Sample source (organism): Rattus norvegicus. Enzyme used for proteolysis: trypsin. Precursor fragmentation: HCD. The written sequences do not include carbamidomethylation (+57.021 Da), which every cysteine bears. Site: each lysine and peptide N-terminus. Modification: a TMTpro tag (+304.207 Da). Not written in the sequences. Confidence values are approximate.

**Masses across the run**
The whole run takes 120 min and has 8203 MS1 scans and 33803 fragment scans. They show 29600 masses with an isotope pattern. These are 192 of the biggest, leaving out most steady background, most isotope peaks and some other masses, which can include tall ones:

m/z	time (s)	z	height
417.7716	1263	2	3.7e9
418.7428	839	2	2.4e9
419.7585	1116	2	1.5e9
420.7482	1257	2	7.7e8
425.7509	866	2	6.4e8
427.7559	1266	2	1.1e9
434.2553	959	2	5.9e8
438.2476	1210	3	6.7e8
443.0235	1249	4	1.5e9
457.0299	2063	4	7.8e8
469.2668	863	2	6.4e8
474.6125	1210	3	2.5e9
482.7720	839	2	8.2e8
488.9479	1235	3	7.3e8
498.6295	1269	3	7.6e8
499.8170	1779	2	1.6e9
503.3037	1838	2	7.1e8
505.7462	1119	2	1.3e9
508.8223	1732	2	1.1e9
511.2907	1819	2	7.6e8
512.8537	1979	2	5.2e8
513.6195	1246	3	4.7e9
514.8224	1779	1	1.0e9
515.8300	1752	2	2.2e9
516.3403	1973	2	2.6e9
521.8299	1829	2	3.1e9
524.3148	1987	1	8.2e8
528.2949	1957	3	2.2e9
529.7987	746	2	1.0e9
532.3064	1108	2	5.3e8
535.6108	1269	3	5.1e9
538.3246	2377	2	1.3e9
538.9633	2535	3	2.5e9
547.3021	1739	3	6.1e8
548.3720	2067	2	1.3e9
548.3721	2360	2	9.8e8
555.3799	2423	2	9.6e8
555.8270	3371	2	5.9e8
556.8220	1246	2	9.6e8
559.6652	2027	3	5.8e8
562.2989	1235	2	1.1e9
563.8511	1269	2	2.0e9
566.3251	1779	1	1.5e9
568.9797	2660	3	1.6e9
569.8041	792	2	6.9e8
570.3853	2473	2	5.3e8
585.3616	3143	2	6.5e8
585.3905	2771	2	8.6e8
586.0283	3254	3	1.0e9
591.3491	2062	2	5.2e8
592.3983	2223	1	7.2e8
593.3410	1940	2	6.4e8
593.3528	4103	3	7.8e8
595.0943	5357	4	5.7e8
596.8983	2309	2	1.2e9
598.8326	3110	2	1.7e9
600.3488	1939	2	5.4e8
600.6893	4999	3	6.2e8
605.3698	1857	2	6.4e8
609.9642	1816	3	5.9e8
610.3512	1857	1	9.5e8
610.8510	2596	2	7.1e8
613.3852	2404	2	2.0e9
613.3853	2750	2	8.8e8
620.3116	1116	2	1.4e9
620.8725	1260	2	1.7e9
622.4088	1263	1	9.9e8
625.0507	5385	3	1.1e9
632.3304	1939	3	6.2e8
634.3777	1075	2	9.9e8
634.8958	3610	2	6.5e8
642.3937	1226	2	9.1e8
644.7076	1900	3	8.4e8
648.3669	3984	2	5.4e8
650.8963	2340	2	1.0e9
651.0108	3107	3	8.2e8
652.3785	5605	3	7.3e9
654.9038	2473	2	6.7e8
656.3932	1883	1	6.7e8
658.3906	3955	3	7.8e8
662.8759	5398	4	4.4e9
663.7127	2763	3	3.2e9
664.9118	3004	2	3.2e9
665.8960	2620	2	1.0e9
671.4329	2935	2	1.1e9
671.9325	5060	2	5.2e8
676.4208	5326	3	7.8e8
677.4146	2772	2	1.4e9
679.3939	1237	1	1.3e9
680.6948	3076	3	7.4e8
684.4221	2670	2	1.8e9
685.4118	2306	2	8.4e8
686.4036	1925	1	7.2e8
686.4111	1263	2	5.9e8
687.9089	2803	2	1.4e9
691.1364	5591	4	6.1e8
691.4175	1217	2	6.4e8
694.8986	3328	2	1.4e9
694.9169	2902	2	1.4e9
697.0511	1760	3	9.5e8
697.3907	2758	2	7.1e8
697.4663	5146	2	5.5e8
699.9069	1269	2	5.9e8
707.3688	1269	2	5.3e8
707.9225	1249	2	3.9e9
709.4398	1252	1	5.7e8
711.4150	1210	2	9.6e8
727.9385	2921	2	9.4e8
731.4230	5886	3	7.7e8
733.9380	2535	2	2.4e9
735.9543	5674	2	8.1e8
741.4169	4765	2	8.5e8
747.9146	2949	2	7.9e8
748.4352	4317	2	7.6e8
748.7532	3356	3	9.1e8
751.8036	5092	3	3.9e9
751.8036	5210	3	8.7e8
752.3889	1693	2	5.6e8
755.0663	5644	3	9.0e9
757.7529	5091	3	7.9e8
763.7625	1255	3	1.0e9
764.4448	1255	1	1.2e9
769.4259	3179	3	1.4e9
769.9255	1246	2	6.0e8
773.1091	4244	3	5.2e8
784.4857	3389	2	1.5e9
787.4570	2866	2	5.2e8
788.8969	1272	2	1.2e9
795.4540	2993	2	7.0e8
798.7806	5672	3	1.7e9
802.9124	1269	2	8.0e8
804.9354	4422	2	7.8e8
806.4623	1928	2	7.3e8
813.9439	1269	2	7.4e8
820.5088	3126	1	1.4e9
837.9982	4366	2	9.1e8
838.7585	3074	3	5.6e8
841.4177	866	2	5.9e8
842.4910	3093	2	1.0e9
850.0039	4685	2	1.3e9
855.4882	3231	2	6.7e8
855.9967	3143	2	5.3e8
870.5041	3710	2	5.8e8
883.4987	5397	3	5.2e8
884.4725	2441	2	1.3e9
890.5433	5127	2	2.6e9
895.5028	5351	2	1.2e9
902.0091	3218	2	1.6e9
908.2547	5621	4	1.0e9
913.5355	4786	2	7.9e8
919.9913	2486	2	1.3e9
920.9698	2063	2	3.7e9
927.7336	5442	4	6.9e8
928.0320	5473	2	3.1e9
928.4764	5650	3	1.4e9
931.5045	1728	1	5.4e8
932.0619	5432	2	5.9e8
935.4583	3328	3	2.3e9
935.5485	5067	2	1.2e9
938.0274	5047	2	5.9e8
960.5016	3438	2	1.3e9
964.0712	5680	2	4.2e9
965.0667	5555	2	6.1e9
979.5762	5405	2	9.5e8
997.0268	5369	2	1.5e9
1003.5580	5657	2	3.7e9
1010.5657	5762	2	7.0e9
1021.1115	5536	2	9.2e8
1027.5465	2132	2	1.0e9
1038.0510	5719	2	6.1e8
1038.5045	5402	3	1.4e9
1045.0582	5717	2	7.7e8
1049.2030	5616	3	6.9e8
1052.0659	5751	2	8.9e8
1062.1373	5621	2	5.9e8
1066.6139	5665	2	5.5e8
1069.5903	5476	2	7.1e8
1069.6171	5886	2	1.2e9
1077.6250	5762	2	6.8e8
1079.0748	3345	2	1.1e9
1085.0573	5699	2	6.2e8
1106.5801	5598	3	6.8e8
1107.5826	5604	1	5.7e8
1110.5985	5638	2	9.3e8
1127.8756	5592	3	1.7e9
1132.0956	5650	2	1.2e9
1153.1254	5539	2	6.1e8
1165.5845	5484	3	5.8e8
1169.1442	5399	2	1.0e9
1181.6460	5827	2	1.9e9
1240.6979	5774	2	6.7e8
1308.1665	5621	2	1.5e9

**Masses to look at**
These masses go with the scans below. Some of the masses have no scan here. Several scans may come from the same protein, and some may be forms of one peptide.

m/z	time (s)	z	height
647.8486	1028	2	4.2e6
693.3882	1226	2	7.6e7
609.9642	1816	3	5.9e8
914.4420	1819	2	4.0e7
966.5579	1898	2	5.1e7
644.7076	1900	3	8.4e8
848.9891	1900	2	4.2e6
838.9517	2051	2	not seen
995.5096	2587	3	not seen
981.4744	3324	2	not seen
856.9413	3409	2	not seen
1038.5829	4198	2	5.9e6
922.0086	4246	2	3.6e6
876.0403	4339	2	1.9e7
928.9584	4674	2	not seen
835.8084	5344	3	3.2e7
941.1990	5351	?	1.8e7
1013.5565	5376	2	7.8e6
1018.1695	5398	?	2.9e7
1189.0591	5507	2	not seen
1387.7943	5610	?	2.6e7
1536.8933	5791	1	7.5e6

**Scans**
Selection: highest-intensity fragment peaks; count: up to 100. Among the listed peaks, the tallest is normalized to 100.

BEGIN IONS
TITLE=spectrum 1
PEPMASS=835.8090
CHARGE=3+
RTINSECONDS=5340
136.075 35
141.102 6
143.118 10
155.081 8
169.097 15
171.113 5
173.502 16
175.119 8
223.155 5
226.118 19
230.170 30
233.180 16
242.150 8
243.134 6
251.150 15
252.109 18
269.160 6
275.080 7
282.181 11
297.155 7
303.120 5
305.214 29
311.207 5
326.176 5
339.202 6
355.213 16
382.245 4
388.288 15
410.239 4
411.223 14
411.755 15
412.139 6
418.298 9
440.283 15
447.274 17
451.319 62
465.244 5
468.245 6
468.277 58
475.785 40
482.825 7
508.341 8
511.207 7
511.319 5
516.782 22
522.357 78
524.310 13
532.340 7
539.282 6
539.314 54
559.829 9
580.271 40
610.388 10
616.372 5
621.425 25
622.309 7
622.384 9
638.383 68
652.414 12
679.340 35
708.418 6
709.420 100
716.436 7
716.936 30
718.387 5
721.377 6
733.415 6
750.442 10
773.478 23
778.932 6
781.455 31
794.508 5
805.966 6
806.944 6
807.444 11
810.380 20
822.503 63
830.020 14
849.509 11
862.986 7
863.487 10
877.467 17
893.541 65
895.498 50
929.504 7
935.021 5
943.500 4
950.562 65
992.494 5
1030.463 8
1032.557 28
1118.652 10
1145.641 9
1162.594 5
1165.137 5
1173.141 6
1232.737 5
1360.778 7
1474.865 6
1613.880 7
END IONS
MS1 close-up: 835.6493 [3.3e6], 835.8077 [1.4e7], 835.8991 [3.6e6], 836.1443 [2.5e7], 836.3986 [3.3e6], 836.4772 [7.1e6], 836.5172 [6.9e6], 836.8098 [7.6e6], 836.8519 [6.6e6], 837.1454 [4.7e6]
Top candidate: YAVALAGPALELHNCVAK
Reliability: 99%
Protein: BRISC and BRCA1-A complex member 1 (Babam1, Q5XIJ6)
Interpreted peaks: 136.075 [Y immonium] | 141.102 [internal PA-CO] | 143.118 [internal AV-CO] | 155.081 [internal GP] | 169.097 [internal PA] | 171.113 [internal AV] | 223.155 [internal LH-CO] | 226.118 [internal AGP] | 242.150 [internal AVA] | 243.134 [internal LE] | 251.150 [internal LH] | 252.109 [internal HN] | 275.080 [internal NC] | 282.181 [internal PAL] | 297.155 [internal AGPA] | 305.214 [whole tag] | 339.202 [internal LAGP] | 411.223 [internal PALE] | 412.139 [internal HNC] | 440.283 [a1] | 451.319 [y1] | 468.277 [b1] | 511.207 [internal HNCV] | 511.319 [a2] | 516.782 [y6 2+] | 522.357 [y2] | 524.310 [internal PALEL] | 539.314 [b2] | 610.388 [a3] | 621.425 [y3] | 638.383 [b3] | 709.420 [b4] | 781.455 [y4] | 794.508 [a5] | 805.966 [b13 2+] | 806.944 [y12 2+] | 822.503 [b5] | 862.986 [b14 2+] | 863.487 [b14 2+ iso1] | 893.541 [b6] | 895.498 [y5] | 950.562 [b7] | 1032.557 [y6] | 1118.652 [b9] | 1145.641 [y7] | 1360.778 [b11]

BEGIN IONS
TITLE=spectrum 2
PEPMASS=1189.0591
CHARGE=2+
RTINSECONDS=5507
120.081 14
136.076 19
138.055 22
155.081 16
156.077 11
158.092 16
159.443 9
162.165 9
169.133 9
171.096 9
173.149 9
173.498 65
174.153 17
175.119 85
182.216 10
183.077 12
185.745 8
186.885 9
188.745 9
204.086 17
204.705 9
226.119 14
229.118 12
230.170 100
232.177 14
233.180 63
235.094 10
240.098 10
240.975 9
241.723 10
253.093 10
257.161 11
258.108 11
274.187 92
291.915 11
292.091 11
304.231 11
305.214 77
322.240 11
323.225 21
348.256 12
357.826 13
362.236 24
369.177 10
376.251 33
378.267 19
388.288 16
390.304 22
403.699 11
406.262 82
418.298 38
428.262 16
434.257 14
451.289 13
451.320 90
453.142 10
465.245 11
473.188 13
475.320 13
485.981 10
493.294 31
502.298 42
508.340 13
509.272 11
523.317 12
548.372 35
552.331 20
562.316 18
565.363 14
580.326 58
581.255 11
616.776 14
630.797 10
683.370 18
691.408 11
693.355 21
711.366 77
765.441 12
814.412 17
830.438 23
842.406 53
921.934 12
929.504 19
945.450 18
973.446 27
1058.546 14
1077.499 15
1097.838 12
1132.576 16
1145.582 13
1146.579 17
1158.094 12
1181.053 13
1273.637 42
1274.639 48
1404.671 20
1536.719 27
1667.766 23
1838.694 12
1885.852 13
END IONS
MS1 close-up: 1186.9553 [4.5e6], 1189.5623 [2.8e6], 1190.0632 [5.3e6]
Top candidate: TSSMMMMGASEVAQEVEVR
Reliability: 99%
Protein: Alpha-1-macroglobulin (A1m, Q63041)
Interpreted peaks: 158.092 [y1-NH3] | 175.119 [y1] | 257.161 [y2-NH3] | 274.187 [y2] | 305.214 [whole tag] | 378.267 [a1] | 406.262 [b1] | 493.294 [b2] | 502.298 [y4] | 552.331 [a3] | 562.316 [b3-H2O] | 580.326 [b3] | 683.370 [a4] | 693.355 [b4-H2O] | 711.366 [b4] | 814.412 [a5] | 830.438 [y7] | 842.406 [b5] | 929.504 [y8] | 945.450 [a6] | 973.446 [b6] | 1058.546 [y9] | 1145.582 [y10] | 1146.579 [y10 iso1] | 1273.637 [y12] | 1274.639 [y12 iso1] | 1404.671 [y13]

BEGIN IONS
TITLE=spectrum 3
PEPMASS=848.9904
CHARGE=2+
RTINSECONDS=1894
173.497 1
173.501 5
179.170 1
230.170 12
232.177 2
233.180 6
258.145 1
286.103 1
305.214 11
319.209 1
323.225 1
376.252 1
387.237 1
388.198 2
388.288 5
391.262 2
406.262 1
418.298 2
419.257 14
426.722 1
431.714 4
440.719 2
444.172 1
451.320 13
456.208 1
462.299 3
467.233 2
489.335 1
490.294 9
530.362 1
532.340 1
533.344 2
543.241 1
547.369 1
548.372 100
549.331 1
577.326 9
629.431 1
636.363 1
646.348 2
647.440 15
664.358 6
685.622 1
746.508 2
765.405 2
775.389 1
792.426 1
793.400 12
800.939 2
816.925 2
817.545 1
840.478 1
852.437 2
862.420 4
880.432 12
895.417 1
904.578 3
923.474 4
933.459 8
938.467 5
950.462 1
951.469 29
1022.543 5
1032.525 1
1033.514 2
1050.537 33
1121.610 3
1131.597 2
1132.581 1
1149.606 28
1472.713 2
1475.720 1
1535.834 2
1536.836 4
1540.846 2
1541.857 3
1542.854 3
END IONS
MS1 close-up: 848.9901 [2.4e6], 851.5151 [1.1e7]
Top candidate: NASSESAVVPK
Reliability: 99%
Protein: Vacuolar protein sorting 13 homolog D (Vps13d, A0A8I6GHP9)
Interpreted peaks: 258.145 [internal SAV] | 305.214 [whole tag] | 391.262 [a1] | 419.257 [b1] | 451.320 [y1] | 462.299 [a2] | 490.294 [b2] | 530.362 [y2-H2O] | 548.372 [y2] | 549.331 [a3] | 577.326 [b3] | 629.431 [y3-H2O] | 636.363 [a4] | 646.348 [b4-H2O] | 647.440 [y3] | 664.358 [b4] | 746.508 [y4] | 765.405 [a5] | 775.389 [b5-H2O] | 793.400 [b5] | 817.545 [y5] | 840.478 [parent-NH3 2+] | 852.437 [a6] | 862.420 [b6-H2O] | 880.432 [b6] | 904.578 [y6] | 923.474 [a7] | 933.459 [b7-H2O] | 951.469 [b7] | 1022.543 [a8] | 1032.525 [b8-H2O] | 1033.514 [b8-NH3] | 1050.537 [b8] | 1121.610 [a9] | 1131.597 [b9-H2O] | 1132.581 [b9-NH3] | 1149.606 [b9]

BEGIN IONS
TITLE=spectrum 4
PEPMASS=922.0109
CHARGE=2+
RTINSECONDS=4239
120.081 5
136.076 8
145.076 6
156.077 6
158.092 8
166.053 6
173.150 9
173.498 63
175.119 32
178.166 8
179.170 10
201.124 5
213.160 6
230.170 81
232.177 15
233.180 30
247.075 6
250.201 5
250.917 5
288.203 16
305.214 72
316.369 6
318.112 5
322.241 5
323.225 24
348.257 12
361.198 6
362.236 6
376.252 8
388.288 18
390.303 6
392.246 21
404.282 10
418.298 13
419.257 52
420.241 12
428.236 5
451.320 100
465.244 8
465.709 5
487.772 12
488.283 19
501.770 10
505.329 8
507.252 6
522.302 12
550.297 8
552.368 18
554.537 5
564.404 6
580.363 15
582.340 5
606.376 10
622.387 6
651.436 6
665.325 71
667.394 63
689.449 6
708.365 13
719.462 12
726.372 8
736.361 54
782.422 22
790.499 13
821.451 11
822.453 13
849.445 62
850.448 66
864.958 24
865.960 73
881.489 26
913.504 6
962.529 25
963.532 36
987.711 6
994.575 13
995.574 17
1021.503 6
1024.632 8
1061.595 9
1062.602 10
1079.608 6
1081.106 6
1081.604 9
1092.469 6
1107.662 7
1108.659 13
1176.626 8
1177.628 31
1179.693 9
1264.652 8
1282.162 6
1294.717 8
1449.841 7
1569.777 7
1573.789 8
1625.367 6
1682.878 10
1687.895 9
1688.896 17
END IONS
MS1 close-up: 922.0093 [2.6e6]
Top candidate: NMDAIIVDSEK
Reliability: 99%
Protein: Structural maintenance of chromosomes protein 1A (Smc1a, Q9Z1M9)
Interpreted peaks: 305.214 [whole tag] | 318.112 [internal MDA] | 419.257 [b1] | 451.320 [y1] | 522.302 [a2] | 550.297 [b2] | 580.363 [y2] | 665.325 [b3] | 667.394 [y3] | 708.365 [a4] | 736.361 [b4] | 782.422 [y4] | 821.451 [a5] | 849.445 [b5] | 850.448 [b5 iso1] | 881.489 [y5] | 913.504 [parent-NH3 2+] | 962.529 [b6] | 994.575 [y6] | 1061.595 [b7] | 1062.602 [b7 iso1] | 1107.662 [y7] | 1176.626 [b8]

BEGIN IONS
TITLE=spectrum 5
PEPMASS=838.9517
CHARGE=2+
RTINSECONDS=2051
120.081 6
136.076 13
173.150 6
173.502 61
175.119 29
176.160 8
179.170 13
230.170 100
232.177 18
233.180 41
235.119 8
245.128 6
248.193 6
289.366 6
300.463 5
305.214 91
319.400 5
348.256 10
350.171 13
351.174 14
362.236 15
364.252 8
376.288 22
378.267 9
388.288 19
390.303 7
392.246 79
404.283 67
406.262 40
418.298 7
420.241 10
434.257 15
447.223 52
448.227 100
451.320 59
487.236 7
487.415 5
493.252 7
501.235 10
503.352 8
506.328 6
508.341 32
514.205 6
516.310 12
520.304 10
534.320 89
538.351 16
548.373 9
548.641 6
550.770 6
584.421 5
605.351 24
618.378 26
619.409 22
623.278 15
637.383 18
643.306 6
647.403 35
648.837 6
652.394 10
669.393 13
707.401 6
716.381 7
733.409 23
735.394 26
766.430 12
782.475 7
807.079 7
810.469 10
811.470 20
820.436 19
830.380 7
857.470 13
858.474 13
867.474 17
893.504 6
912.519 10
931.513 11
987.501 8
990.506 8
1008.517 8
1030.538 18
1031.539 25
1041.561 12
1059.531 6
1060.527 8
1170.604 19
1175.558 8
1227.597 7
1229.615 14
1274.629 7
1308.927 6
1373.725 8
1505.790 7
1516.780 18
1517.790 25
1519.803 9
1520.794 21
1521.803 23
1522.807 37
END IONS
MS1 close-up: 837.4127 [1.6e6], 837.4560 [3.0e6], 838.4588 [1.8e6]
Top candidate: VVDSDSTMSK
Reliability: 90%
Protein: Amyloid beta precursor like protein 2 (Aplp2, P15943)
Interpreted peaks: 305.214 [whole tag] | 376.288 [a1] | 404.283 [b1] | 451.320 [y1] | 503.352 [b2] | 538.351 [y2] | 618.378 [b3] | 669.393 [y3] | 820.436 [b5] | 857.470 [y5] | 858.474 [y5 iso1] | 990.506 [b7-H2O] | 1008.517 [b7] | 1059.531 [y7] | 1060.527 [y7 iso1]

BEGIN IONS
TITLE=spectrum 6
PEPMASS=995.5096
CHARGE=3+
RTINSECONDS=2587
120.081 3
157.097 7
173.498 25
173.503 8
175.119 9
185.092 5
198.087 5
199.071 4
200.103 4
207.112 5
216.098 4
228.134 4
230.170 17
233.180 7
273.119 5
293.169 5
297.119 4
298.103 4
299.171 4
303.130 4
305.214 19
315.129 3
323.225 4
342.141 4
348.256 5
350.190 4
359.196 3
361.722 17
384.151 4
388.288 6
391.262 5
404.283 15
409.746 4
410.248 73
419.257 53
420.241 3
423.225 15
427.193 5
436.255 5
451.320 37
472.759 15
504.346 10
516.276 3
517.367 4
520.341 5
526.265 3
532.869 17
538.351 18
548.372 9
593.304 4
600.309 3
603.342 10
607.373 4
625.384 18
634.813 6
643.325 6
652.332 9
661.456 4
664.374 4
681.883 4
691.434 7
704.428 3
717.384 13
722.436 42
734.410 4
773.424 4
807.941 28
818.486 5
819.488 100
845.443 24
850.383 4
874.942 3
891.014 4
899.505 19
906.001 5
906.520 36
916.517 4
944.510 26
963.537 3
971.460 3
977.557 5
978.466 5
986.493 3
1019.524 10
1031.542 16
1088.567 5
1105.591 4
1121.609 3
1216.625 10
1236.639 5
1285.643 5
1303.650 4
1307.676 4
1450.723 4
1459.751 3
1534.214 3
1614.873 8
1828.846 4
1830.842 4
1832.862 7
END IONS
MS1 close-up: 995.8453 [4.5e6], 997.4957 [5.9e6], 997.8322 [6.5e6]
Top candidate: NPSNQVSGQSFVQADSQSPPSSK
Reliability: 99%
Protein: Mitochondrial poly(A) polymerase (Mtpap, D3ZPN5)
Interpreted peaks: 120.081 [F immonium] | 157.097 [internal PS-CO] | 185.092 [internal PS] | 198.087 [internal QS-H2O] | 200.103 [internal QA] | 216.098 [internal QS] | 228.134 [internal QV] | 273.119 [internal SGQ] | 299.171 [internal VQA] | 303.130 [internal SQS] | 305.214 [whole tag] | 315.129 [internal QAD] | 361.722 [y4 2+] | 391.262 [a1] | 410.248 [y5 2+] | 419.257 [b1] | 427.193 [internal PSNQ] | 451.320 [y1] | 520.341 [y2-H2O] | 526.265 [internal PSNQV] | 538.351 [y2] | 603.342 [b3] | 607.373 [y3-H2O] | 625.384 [y3] | 704.428 [y4-H2O] | 717.384 [b4] | 722.436 [y4] | 819.488 [y5] | 845.443 [b5] | 906.520 [y6] | 916.517 [a6] | 944.510 [b6] | 1031.542 [b7] | 1088.567 [b8] | 1121.609 [y8] | 1216.625 [b9] | 1236.639 [y9] | 1285.643 [b10-H2O] | 1303.650 [b10] | 1307.676 [y10] | 1450.723 [b11]

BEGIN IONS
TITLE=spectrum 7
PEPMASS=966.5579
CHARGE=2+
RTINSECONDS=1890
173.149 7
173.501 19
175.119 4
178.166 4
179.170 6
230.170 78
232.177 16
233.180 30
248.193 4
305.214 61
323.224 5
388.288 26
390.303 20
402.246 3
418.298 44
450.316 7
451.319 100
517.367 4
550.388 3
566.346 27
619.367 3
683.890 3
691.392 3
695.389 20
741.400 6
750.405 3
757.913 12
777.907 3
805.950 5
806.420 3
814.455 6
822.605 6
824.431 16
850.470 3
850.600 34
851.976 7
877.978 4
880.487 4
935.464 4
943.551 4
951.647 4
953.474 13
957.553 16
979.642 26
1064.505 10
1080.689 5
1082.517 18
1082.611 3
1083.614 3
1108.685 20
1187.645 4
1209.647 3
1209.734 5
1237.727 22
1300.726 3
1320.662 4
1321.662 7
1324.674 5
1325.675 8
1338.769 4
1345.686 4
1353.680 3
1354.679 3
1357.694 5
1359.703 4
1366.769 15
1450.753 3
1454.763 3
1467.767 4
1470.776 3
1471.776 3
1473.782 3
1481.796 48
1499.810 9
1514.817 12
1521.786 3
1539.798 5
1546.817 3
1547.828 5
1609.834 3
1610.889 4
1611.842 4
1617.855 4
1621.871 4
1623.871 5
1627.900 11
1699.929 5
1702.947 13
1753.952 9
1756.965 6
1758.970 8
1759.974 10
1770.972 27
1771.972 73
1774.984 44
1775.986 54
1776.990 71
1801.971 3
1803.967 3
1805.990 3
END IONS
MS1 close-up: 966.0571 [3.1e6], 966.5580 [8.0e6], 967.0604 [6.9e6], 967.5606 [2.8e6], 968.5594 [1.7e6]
Top candidate: LKEEEEDK
Reliability: 99%
Protein: Calreticulin (Calr, P18418)
Interpreted peaks: 305.214 [whole tag] | 390.303 [a1] | 418.298 [b1] | 451.319 [y1] | 566.346 [y2] | 619.367 [b5 2+] | 683.890 [b6 2+] | 691.392 [internal KEE] | 695.389 [y3] | 741.400 [b7 2+] | 757.913 [y7 2+] | 806.420 [y4-H2O] | 822.605 [a2] | 824.431 [y4] | 850.600 [b2] | 935.464 [y5-H2O] | 951.647 [a3] | 953.474 [y5] | 957.553 [parent-H2O 2+] | 979.642 [b3] | 1064.505 [y6-H2O] | 1080.689 [a4] | 1082.517 [y6] | 1108.685 [b4] | 1209.734 [a5] | 1237.727 [b5] | 1338.769 [a6] | 1366.769 [b6] | 1481.796 [b7] | 1514.817 [y7]

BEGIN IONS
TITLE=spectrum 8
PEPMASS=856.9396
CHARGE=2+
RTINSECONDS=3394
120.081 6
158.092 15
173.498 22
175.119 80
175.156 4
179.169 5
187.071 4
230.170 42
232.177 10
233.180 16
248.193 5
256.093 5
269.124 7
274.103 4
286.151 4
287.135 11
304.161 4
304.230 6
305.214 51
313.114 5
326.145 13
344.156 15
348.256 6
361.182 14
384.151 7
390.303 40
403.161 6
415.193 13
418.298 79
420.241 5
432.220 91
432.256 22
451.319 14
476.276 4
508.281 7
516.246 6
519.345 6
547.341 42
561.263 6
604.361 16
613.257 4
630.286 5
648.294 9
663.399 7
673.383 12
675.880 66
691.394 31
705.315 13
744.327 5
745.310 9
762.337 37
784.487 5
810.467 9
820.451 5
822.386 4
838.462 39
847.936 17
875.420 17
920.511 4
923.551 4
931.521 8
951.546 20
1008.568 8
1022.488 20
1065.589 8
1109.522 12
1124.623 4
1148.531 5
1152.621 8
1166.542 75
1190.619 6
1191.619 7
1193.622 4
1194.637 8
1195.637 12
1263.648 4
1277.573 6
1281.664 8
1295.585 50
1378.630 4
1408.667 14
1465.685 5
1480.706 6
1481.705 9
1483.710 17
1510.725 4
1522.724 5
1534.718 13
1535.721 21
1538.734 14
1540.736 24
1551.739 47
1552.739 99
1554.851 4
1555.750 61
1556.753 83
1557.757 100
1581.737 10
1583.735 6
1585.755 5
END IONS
Top candidate: LEGSFLGGSEAGER
Reliability: 99%
Protein: Neurosecretory protein VGF (Vgf, P20156)
Interpreted peaks: 120.081 [F immonium] | 158.092 [y1-NH3] | 175.119 [y1] | 187.071 [internal EG] | 256.093 [internal EGS-H2O] | 274.103 [internal EGS] | 286.151 [y2-H2O] | 287.135 [y2-NH3] | 304.161 [y2] | 305.214 [whole tag] | 344.156 [y3-NH3] | 361.182 [y3] | 390.303 [a1] | 415.193 [y4-NH3] | 418.298 [b1] | 432.220 [y4] | 519.345 [a2] | 547.341 [b2] | 561.263 [y5] | 604.361 [b3] | 630.286 [y6-H2O] | 648.294 [y6] | 663.399 [a4] | 673.383 [b4-H2O] | 691.394 [b4] | 705.315 [y7] | 744.327 [y8-H2O] | 745.310 [y8-NH3] | 762.337 [y8] | 810.467 [a5] | 820.451 [b5-H2O] | 838.462 [b5] | 847.936 [parent-H2O 2+] | 875.420 [y9] | 923.551 [a6] | 951.546 [b6] | 1008.568 [b7] | 1022.488 [y10] | 1065.589 [b8] | 1109.522 [y11] | 1124.623 [a9] | 1148.531 [y12-H2O] | 1152.621 [b9] | 1166.542 [y12] | 1263.648 [b10-H2O] | 1277.573 [y13-H2O] | 1281.664 [b10] | 1295.585 [y13]

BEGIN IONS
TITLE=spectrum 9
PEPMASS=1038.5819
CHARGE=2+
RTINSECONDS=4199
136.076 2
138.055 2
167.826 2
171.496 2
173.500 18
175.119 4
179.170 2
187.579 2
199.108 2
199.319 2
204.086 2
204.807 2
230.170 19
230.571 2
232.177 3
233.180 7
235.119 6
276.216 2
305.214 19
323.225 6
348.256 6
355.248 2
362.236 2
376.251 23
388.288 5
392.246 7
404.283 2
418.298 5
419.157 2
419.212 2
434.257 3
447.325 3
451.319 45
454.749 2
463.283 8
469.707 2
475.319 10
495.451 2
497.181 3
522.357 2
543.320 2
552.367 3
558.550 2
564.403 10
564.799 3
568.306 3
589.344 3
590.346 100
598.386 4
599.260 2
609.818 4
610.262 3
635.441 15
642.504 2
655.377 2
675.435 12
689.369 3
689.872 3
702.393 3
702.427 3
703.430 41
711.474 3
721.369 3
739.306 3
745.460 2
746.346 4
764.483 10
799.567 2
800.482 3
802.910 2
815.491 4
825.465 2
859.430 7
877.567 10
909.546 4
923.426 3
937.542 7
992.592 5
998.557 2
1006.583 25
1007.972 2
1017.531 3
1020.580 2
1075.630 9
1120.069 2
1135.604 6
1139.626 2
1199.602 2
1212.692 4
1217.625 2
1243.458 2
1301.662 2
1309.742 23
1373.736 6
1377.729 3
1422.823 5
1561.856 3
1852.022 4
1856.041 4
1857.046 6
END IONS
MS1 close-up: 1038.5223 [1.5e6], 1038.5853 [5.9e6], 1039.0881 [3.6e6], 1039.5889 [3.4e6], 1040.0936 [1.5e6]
Top candidate: AVDIPHM[Oxidation]DIEALK
Reliability: 99%
Protein: Large ribosomal subunit protein uL1 (Rpl10a, P62907)
Interpreted peaks: 235.119 [internal PH] | 305.214 [whole tag] | 348.256 [a1] | 376.251 [b1] | 447.325 [a2] | 451.319 [y1] | 475.319 [b2] | 497.181 [internal PHM[Oxidation]D] | 564.403 [y2] | 590.346 [b3] | 610.262 [internal PHM[Oxidation]DI] | 635.441 [y3] | 675.435 [a4] | 703.430 [b4] | 721.369 [b10 2+] | 739.306 [internal PHM[Oxidation]DIE] | 764.483 [y4] | 800.482 [b5] | 877.567 [y5] | 909.546 [a6] | 937.542 [b6] | 992.592 [y6] | 1006.583 [parent-CH4SO 2+] | 1020.580 [b7-CH4SO] | 1075.630 [y7-CH4SO] | 1135.604 [b8-CH4SO] | 1139.626 [y7] | 1199.602 [b8] | 1212.692 [y8-CH4SO] | 1309.742 [y9-CH4SO] | 1373.736 [y9] | 1377.729 [b10-CH4SO] | 1422.823 [y10-CH4SO] | 1561.856 [b12-CH4SO]

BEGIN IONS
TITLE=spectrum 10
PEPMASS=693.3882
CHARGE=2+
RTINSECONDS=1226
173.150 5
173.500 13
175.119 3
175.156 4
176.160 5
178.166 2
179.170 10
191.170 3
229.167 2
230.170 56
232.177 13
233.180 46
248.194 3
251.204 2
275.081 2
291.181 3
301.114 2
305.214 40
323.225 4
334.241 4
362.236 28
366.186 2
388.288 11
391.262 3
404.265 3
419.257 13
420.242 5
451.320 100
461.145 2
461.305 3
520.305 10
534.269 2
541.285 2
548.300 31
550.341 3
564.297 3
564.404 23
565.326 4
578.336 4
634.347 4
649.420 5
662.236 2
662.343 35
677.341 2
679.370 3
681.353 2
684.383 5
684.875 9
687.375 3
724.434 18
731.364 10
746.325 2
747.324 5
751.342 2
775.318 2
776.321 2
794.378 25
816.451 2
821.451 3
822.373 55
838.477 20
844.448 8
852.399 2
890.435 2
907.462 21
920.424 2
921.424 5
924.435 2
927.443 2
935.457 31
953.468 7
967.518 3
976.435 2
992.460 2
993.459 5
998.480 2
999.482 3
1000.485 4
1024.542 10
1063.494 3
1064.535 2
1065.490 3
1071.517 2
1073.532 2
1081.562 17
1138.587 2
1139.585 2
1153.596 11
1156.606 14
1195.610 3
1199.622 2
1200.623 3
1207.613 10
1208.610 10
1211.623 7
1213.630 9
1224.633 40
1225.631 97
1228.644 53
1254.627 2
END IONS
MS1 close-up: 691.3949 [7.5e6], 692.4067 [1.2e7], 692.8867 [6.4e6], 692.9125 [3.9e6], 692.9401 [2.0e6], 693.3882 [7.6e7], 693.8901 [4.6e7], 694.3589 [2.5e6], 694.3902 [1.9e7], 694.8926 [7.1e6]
Top candidate: GGENCIK
Reliability: 99%
Protein: Alpha-1-macroglobulin (A1m, Q63041)
Interpreted peaks: 301.114 [internal GEN] | 305.214 [whole tag] | 334.241 [a1] | 362.236 [b1] | 391.262 [a2] | 419.257 [b2] | 451.320 [y1] | 461.145 [internal GENC] | 520.305 [a3] | 548.300 [b3] | 564.404 [y2] | 634.347 [a4] | 662.343 [b4] | 684.383 [parent-H2O 2+] | 684.875 [parent-NH3 2+] | 724.434 [y3] | 794.378 [a5] | 821.451 [y4-NH3] | 822.373 [b5] | 838.477 [y4] | 907.462 [a6] | 935.457 [b6] | 967.518 [y5] | 1024.542 [y6]

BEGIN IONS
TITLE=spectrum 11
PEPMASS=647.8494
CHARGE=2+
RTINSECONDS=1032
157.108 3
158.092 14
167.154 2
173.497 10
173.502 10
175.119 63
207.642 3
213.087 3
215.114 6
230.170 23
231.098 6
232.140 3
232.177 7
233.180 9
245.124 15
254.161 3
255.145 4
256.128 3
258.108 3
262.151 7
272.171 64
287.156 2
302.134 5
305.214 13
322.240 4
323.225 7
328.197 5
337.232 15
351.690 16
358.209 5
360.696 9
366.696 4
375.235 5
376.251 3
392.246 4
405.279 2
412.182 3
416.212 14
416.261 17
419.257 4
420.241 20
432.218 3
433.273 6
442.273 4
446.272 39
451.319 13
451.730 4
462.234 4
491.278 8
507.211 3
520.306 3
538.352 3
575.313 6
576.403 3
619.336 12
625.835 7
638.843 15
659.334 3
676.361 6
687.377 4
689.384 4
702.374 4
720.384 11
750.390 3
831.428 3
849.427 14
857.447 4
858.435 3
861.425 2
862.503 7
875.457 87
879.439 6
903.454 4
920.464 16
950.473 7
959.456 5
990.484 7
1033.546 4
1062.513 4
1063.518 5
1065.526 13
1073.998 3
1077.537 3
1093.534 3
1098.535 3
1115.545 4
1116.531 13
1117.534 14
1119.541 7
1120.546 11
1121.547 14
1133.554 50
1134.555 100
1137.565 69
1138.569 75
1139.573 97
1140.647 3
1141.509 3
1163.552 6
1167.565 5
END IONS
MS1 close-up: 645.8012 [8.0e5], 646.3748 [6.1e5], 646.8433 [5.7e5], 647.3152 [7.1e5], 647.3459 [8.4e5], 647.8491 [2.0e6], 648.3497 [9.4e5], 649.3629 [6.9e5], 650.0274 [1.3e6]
Top candidate: DAQTEALSR
Reliability: 99%
Protein: Cytoplasmic tRNA 2-thiolation protein 2 (Ctu2, Q3B7U4)
Interpreted peaks: 157.108 [y1-H2O] | 158.092 [y1-NH3] | 175.119 [y1] | 245.124 [y2-NH3] | 262.151 [y2] | 302.134 [internal TEA] | 305.214 [whole tag] | 358.209 [y3-NH3] | 375.235 [y3] | 392.246 [a1] | 420.241 [b1] | 446.272 [y4] | 491.278 [b2] | 575.313 [y5] | 619.336 [b3] | 638.843 [parent-H2O 2+] | 659.334 [y6-NH3] | 676.361 [y6] | 702.374 [b4-H2O] | 720.384 [b4] | 849.427 [b5] | 857.447 [y8-H2O] | 858.435 [y8-NH3] | 875.457 [y8] | 920.464 [b6] | 1033.546 [b7]

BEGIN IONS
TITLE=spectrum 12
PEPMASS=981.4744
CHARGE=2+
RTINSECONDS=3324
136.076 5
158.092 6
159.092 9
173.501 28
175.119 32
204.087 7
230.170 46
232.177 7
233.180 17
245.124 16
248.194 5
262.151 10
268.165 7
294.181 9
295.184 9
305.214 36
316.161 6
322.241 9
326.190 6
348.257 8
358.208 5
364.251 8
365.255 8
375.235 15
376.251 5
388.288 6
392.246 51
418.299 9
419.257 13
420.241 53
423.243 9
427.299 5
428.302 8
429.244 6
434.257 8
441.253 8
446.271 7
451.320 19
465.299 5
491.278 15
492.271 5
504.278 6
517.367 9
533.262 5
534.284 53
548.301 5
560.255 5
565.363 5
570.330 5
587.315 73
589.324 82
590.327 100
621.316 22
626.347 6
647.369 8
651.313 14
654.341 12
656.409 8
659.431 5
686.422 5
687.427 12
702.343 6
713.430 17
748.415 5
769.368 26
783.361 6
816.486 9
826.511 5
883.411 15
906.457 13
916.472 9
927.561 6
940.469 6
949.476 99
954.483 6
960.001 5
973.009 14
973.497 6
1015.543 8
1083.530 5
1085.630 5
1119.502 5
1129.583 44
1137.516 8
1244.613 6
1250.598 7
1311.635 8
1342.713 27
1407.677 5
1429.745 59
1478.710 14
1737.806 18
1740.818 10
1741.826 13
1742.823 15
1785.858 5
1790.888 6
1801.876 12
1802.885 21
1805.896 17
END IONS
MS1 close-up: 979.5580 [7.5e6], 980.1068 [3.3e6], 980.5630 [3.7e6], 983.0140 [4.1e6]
Top candidate: DAYDNVTIDM[Oxidation]ELSR
Reliability: 99%
Protein: Proline dehydrogenase (Prodh, F1MAR6)
Interpreted peaks: 136.076 [Y immonium] | 158.092 [y1-NH3] | 175.119 [y1] | 245.124 [y2-NH3] | 262.151 [y2] | 305.214 [whole tag] | 358.208 [y3-NH3] | 375.235 [y3] | 392.246 [a1] | 420.241 [b1] | 491.278 [b2] | 504.278 [y4] | 587.315 [y5-CH4SO] | 626.347 [a3] | 651.313 [y5] | 654.341 [b3] | 702.343 [y6-CH4SO] | 769.368 [b4] | 883.411 [b5] | 916.472 [y8-CH4SO] | 949.476 [parent-CH4SO 2+] | 1015.543 [y9-CH4SO] | 1083.530 [b7] | 1129.583 [y10-CH4SO] | 1244.613 [y11-CH4SO] | 1311.635 [b9] | 1407.677 [y12-CH4SO] | 1478.710 [y13-CH4SO]

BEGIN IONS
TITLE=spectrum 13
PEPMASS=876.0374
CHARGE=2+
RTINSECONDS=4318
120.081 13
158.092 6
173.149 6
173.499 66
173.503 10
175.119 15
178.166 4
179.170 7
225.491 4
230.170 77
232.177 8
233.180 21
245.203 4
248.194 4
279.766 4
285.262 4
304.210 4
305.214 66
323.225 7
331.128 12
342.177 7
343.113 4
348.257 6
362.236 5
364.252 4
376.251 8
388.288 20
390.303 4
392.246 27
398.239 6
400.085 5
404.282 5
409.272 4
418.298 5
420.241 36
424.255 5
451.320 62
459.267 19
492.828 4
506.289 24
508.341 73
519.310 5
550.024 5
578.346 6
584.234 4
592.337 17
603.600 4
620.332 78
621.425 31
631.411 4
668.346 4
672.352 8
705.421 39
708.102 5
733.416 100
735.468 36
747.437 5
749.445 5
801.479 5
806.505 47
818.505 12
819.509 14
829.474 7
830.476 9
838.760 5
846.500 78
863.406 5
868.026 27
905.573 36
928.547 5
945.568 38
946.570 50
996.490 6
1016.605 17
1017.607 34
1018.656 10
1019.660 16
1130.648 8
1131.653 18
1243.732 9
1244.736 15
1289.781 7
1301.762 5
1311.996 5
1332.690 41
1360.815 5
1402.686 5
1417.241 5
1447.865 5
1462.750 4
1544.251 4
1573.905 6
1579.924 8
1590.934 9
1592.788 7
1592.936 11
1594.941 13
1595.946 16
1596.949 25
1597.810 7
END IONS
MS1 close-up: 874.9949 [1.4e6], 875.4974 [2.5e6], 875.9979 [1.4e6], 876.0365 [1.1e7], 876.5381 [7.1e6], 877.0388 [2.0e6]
Top candidate: SNNLIVANLGK
Reliability: 99%
Protein: Vacuolar protein sorting 13 homolog D (Vps13d, A0A8I6GHP9)
Interpreted peaks: 305.214 [whole tag] | 342.177 [internal NNL] | 364.252 [a1] | 392.246 [b1] | 398.239 [internal IVAN] | 451.320 [y1] | 506.289 [b2] | 508.341 [y2] | 592.337 [a3] | 620.332 [b3] | 621.425 [y3] | 705.421 [a4] | 733.416 [b4] | 735.468 [y4] | 806.505 [y5] | 818.505 [a5] | 829.474 [b5-NH3] | 846.500 [b5] | 905.573 [y6] | 928.547 [b6-NH3] | 945.568 [b6] | 1016.605 [b7] | 1018.656 [y7] | 1130.648 [b8] | 1243.732 [b9]

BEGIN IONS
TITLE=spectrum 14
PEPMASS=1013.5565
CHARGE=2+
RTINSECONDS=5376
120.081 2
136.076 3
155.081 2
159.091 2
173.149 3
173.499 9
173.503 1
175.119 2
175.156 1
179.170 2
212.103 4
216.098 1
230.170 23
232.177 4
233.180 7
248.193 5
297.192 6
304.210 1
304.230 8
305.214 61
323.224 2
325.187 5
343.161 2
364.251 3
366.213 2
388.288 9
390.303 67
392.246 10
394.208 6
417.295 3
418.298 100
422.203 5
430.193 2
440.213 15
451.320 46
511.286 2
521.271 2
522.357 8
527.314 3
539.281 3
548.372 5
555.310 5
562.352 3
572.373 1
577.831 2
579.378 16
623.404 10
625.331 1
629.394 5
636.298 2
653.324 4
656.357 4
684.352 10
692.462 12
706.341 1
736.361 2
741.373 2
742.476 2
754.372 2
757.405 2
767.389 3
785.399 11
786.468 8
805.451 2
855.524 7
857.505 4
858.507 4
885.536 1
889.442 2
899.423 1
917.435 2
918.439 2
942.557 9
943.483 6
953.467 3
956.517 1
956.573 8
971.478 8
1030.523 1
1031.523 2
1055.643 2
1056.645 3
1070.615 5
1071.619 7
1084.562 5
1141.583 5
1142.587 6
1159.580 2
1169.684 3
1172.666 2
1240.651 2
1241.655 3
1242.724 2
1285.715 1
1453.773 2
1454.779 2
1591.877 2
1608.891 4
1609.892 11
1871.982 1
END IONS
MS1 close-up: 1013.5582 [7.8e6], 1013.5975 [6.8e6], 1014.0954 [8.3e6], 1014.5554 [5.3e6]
Top candidate: SYETWIGVYTAK
Reliability: 99%
Protein: Mammalian ependymin-related protein 1 (Epdr1, Q5XII0)
Interpreted peaks: 136.076 [Y immonium] | 159.091 [W immonium] | 305.214 [whole tag] | 364.251 [a1] | 392.246 [b1] | 451.320 [y1] | 522.357 [y2] | 527.314 [a2] | 555.310 [b2] | 623.404 [y3] | 656.357 [a3] | 684.352 [b3] | 757.405 [a4] | 767.389 [b4-H2O] | 785.399 [b4] | 786.468 [y4] | 885.536 [y5] | 942.557 [y6] | 943.483 [a5] | 953.467 [b5-H2O] | 971.478 [b5] | 1055.643 [y7] | 1056.645 [y7 iso1] | 1084.562 [b6] | 1141.583 [b7] | 1142.587 [b7 iso1] | 1240.651 [b8] | 1454.779 [y10-NH3]

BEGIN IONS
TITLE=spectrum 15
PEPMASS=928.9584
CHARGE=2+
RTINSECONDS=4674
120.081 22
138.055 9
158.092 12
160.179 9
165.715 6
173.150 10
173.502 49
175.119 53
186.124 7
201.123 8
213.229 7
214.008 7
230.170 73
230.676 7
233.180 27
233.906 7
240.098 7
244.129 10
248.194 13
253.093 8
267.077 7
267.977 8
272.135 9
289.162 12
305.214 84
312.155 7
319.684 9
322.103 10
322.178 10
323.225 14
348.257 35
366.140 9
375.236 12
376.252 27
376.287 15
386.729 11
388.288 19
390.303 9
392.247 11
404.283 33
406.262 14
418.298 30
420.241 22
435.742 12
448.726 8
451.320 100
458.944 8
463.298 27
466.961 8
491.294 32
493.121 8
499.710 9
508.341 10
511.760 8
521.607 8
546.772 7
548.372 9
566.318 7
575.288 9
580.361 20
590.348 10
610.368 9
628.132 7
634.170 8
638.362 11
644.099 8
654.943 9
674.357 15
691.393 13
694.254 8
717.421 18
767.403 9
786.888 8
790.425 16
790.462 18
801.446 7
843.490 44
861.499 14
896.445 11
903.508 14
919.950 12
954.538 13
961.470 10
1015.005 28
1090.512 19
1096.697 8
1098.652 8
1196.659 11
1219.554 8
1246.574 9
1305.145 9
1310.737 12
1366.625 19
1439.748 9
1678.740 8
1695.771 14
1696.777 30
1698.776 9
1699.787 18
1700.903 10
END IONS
Top candidate: WFEEASEVAQSNR
Reliability: 99%
Protein: DDB1- and CUL4-associated factor 6 (Dcaf6, A0A8I5ZQH9)
Interpreted peaks: 120.081 [F immonium] | 158.092 [y1-NH3] | 175.119 [y1] | 272.135 [y2-NH3] | 289.162 [y2] | 305.214 [whole tag] | 463.298 [a1] | 491.294 [b1] | 575.288 [y5] | 610.368 [a2] | 638.362 [b2] | 674.357 [y6] | 767.403 [b3] | 896.445 [b4] | 919.950 [parent-H2O 2+] | 961.470 [y9] | 1090.512 [y10] | 1219.554 [y11] | 1366.625 [y12]

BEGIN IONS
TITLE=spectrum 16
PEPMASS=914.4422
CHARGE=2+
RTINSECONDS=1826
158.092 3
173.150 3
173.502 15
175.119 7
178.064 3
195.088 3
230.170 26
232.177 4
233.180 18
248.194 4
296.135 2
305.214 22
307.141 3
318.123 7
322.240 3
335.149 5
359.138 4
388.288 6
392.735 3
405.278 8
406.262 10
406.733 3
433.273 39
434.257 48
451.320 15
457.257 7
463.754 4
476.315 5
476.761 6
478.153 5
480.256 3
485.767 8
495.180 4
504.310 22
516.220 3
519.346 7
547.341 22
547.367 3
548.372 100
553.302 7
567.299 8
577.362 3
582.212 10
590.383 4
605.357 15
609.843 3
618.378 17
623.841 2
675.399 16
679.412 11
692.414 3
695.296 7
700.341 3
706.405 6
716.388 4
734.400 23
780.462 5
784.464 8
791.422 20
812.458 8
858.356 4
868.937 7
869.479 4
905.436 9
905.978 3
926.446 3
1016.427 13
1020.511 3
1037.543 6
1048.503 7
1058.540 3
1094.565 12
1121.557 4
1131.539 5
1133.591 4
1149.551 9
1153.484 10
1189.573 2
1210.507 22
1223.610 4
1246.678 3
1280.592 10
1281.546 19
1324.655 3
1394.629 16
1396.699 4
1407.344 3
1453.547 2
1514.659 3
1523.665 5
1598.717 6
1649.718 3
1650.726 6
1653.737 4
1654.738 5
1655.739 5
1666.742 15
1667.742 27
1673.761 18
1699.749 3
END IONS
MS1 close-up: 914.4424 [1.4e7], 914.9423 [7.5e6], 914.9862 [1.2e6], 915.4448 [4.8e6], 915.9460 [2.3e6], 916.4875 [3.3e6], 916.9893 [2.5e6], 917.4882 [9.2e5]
Top candidate: ELAGHTGYLSCCR
Reliability: 99%
Protein: Guanine nucleotide-binding protein G(I)/G(S)/G(T) subunit beta-1 (Gnb1, P54311)
Interpreted peaks: 158.092 [y1-NH3] | 175.119 [y1] | 296.135 [internal GHT] | 305.214 [whole tag] | 318.123 [y2-NH3] | 335.149 [y2] | 406.262 [a1] | 434.257 [b1] | 457.257 [b6 2+] | 476.761 [b7-H2O 2+] | 478.153 [y3-NH3] | 485.767 [b7 2+] | 495.180 [y3] | 519.346 [a2] | 547.341 [b2] | 567.299 [b8 2+] | 582.212 [y4] | 590.383 [a3] | 618.378 [b3] | 623.841 [b9 2+] | 675.399 [b4] | 695.296 [y5] | 784.464 [a5] | 812.458 [b5] | 858.356 [y6] | 905.436 [parent-H2O 2+] | 1016.427 [y8] | 1133.591 [b8] | 1153.484 [y9] | 1210.507 [y10] | 1246.678 [b9] | 1281.546 [y11] | 1394.629 [y12]

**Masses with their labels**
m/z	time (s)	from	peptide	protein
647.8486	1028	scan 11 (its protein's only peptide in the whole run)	DAQTEALSR	Ctu2 (rests on one peptide)
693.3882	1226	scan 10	GGENCIK	A1m
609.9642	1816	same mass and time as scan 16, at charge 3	ELAGHTGYLSCCR	Gnb1
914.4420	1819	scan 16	ELAGHTGYLSCCR	Gnb1
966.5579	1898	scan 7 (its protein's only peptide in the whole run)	LKEEEEDK	Calr (rests on one peptide)
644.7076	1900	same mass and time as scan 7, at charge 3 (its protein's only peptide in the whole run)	LKEEEEDK	Calr (rests on one peptide)
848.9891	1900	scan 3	NASSESAVVPK	Vps13d
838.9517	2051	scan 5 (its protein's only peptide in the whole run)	VVDSDSTMSK	Aplp2 (rests on one peptide)
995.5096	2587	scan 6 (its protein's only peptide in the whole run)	NPSNQVSGQSFVQADSQSPPSSK	Mtpap (rests on one peptide)
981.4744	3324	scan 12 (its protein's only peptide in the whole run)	DAYDNVTIDM[Oxidation]ELSR	Prodh (rests on one peptide)
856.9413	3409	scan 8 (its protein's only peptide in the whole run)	LEGSFLGGSEAGER	Vgf (rests on one peptide)
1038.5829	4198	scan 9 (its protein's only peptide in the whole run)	AVDIPHM[Oxidation]DIEALK	Rpl10a (rests on one peptide)
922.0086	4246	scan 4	NMDAIIVDSEK	Smc1a
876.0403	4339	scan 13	SNNLIVANLGK	Vps13d
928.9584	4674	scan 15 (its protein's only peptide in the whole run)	WFEEASEVAQSNR	Dcaf6 (rests on one peptide)
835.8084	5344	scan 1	YAVALAGPALELHNCVAK	Babam1
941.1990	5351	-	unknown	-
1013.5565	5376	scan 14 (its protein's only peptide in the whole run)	SYETWIGVYTAK	Epdr1 (rests on one peptide)
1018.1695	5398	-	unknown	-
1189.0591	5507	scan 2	TSSMMMMGASEVAQEVEVR	A1m
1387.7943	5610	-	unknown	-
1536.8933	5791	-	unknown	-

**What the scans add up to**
- Scans 2 and 10: 2 peptides of Alpha-1-macroglobulin (A1m, Q63041). These scans cover residues 638-644 and 724-742 of its 1500 residues.
- Scans 3 and 13: 2 peptides of Vacuolar protein sorting 13 homolog D (Vps13d, A0A8I6GHP9). These scans cover residues 2043-2053 and 2434-2444 of its 4390 residues.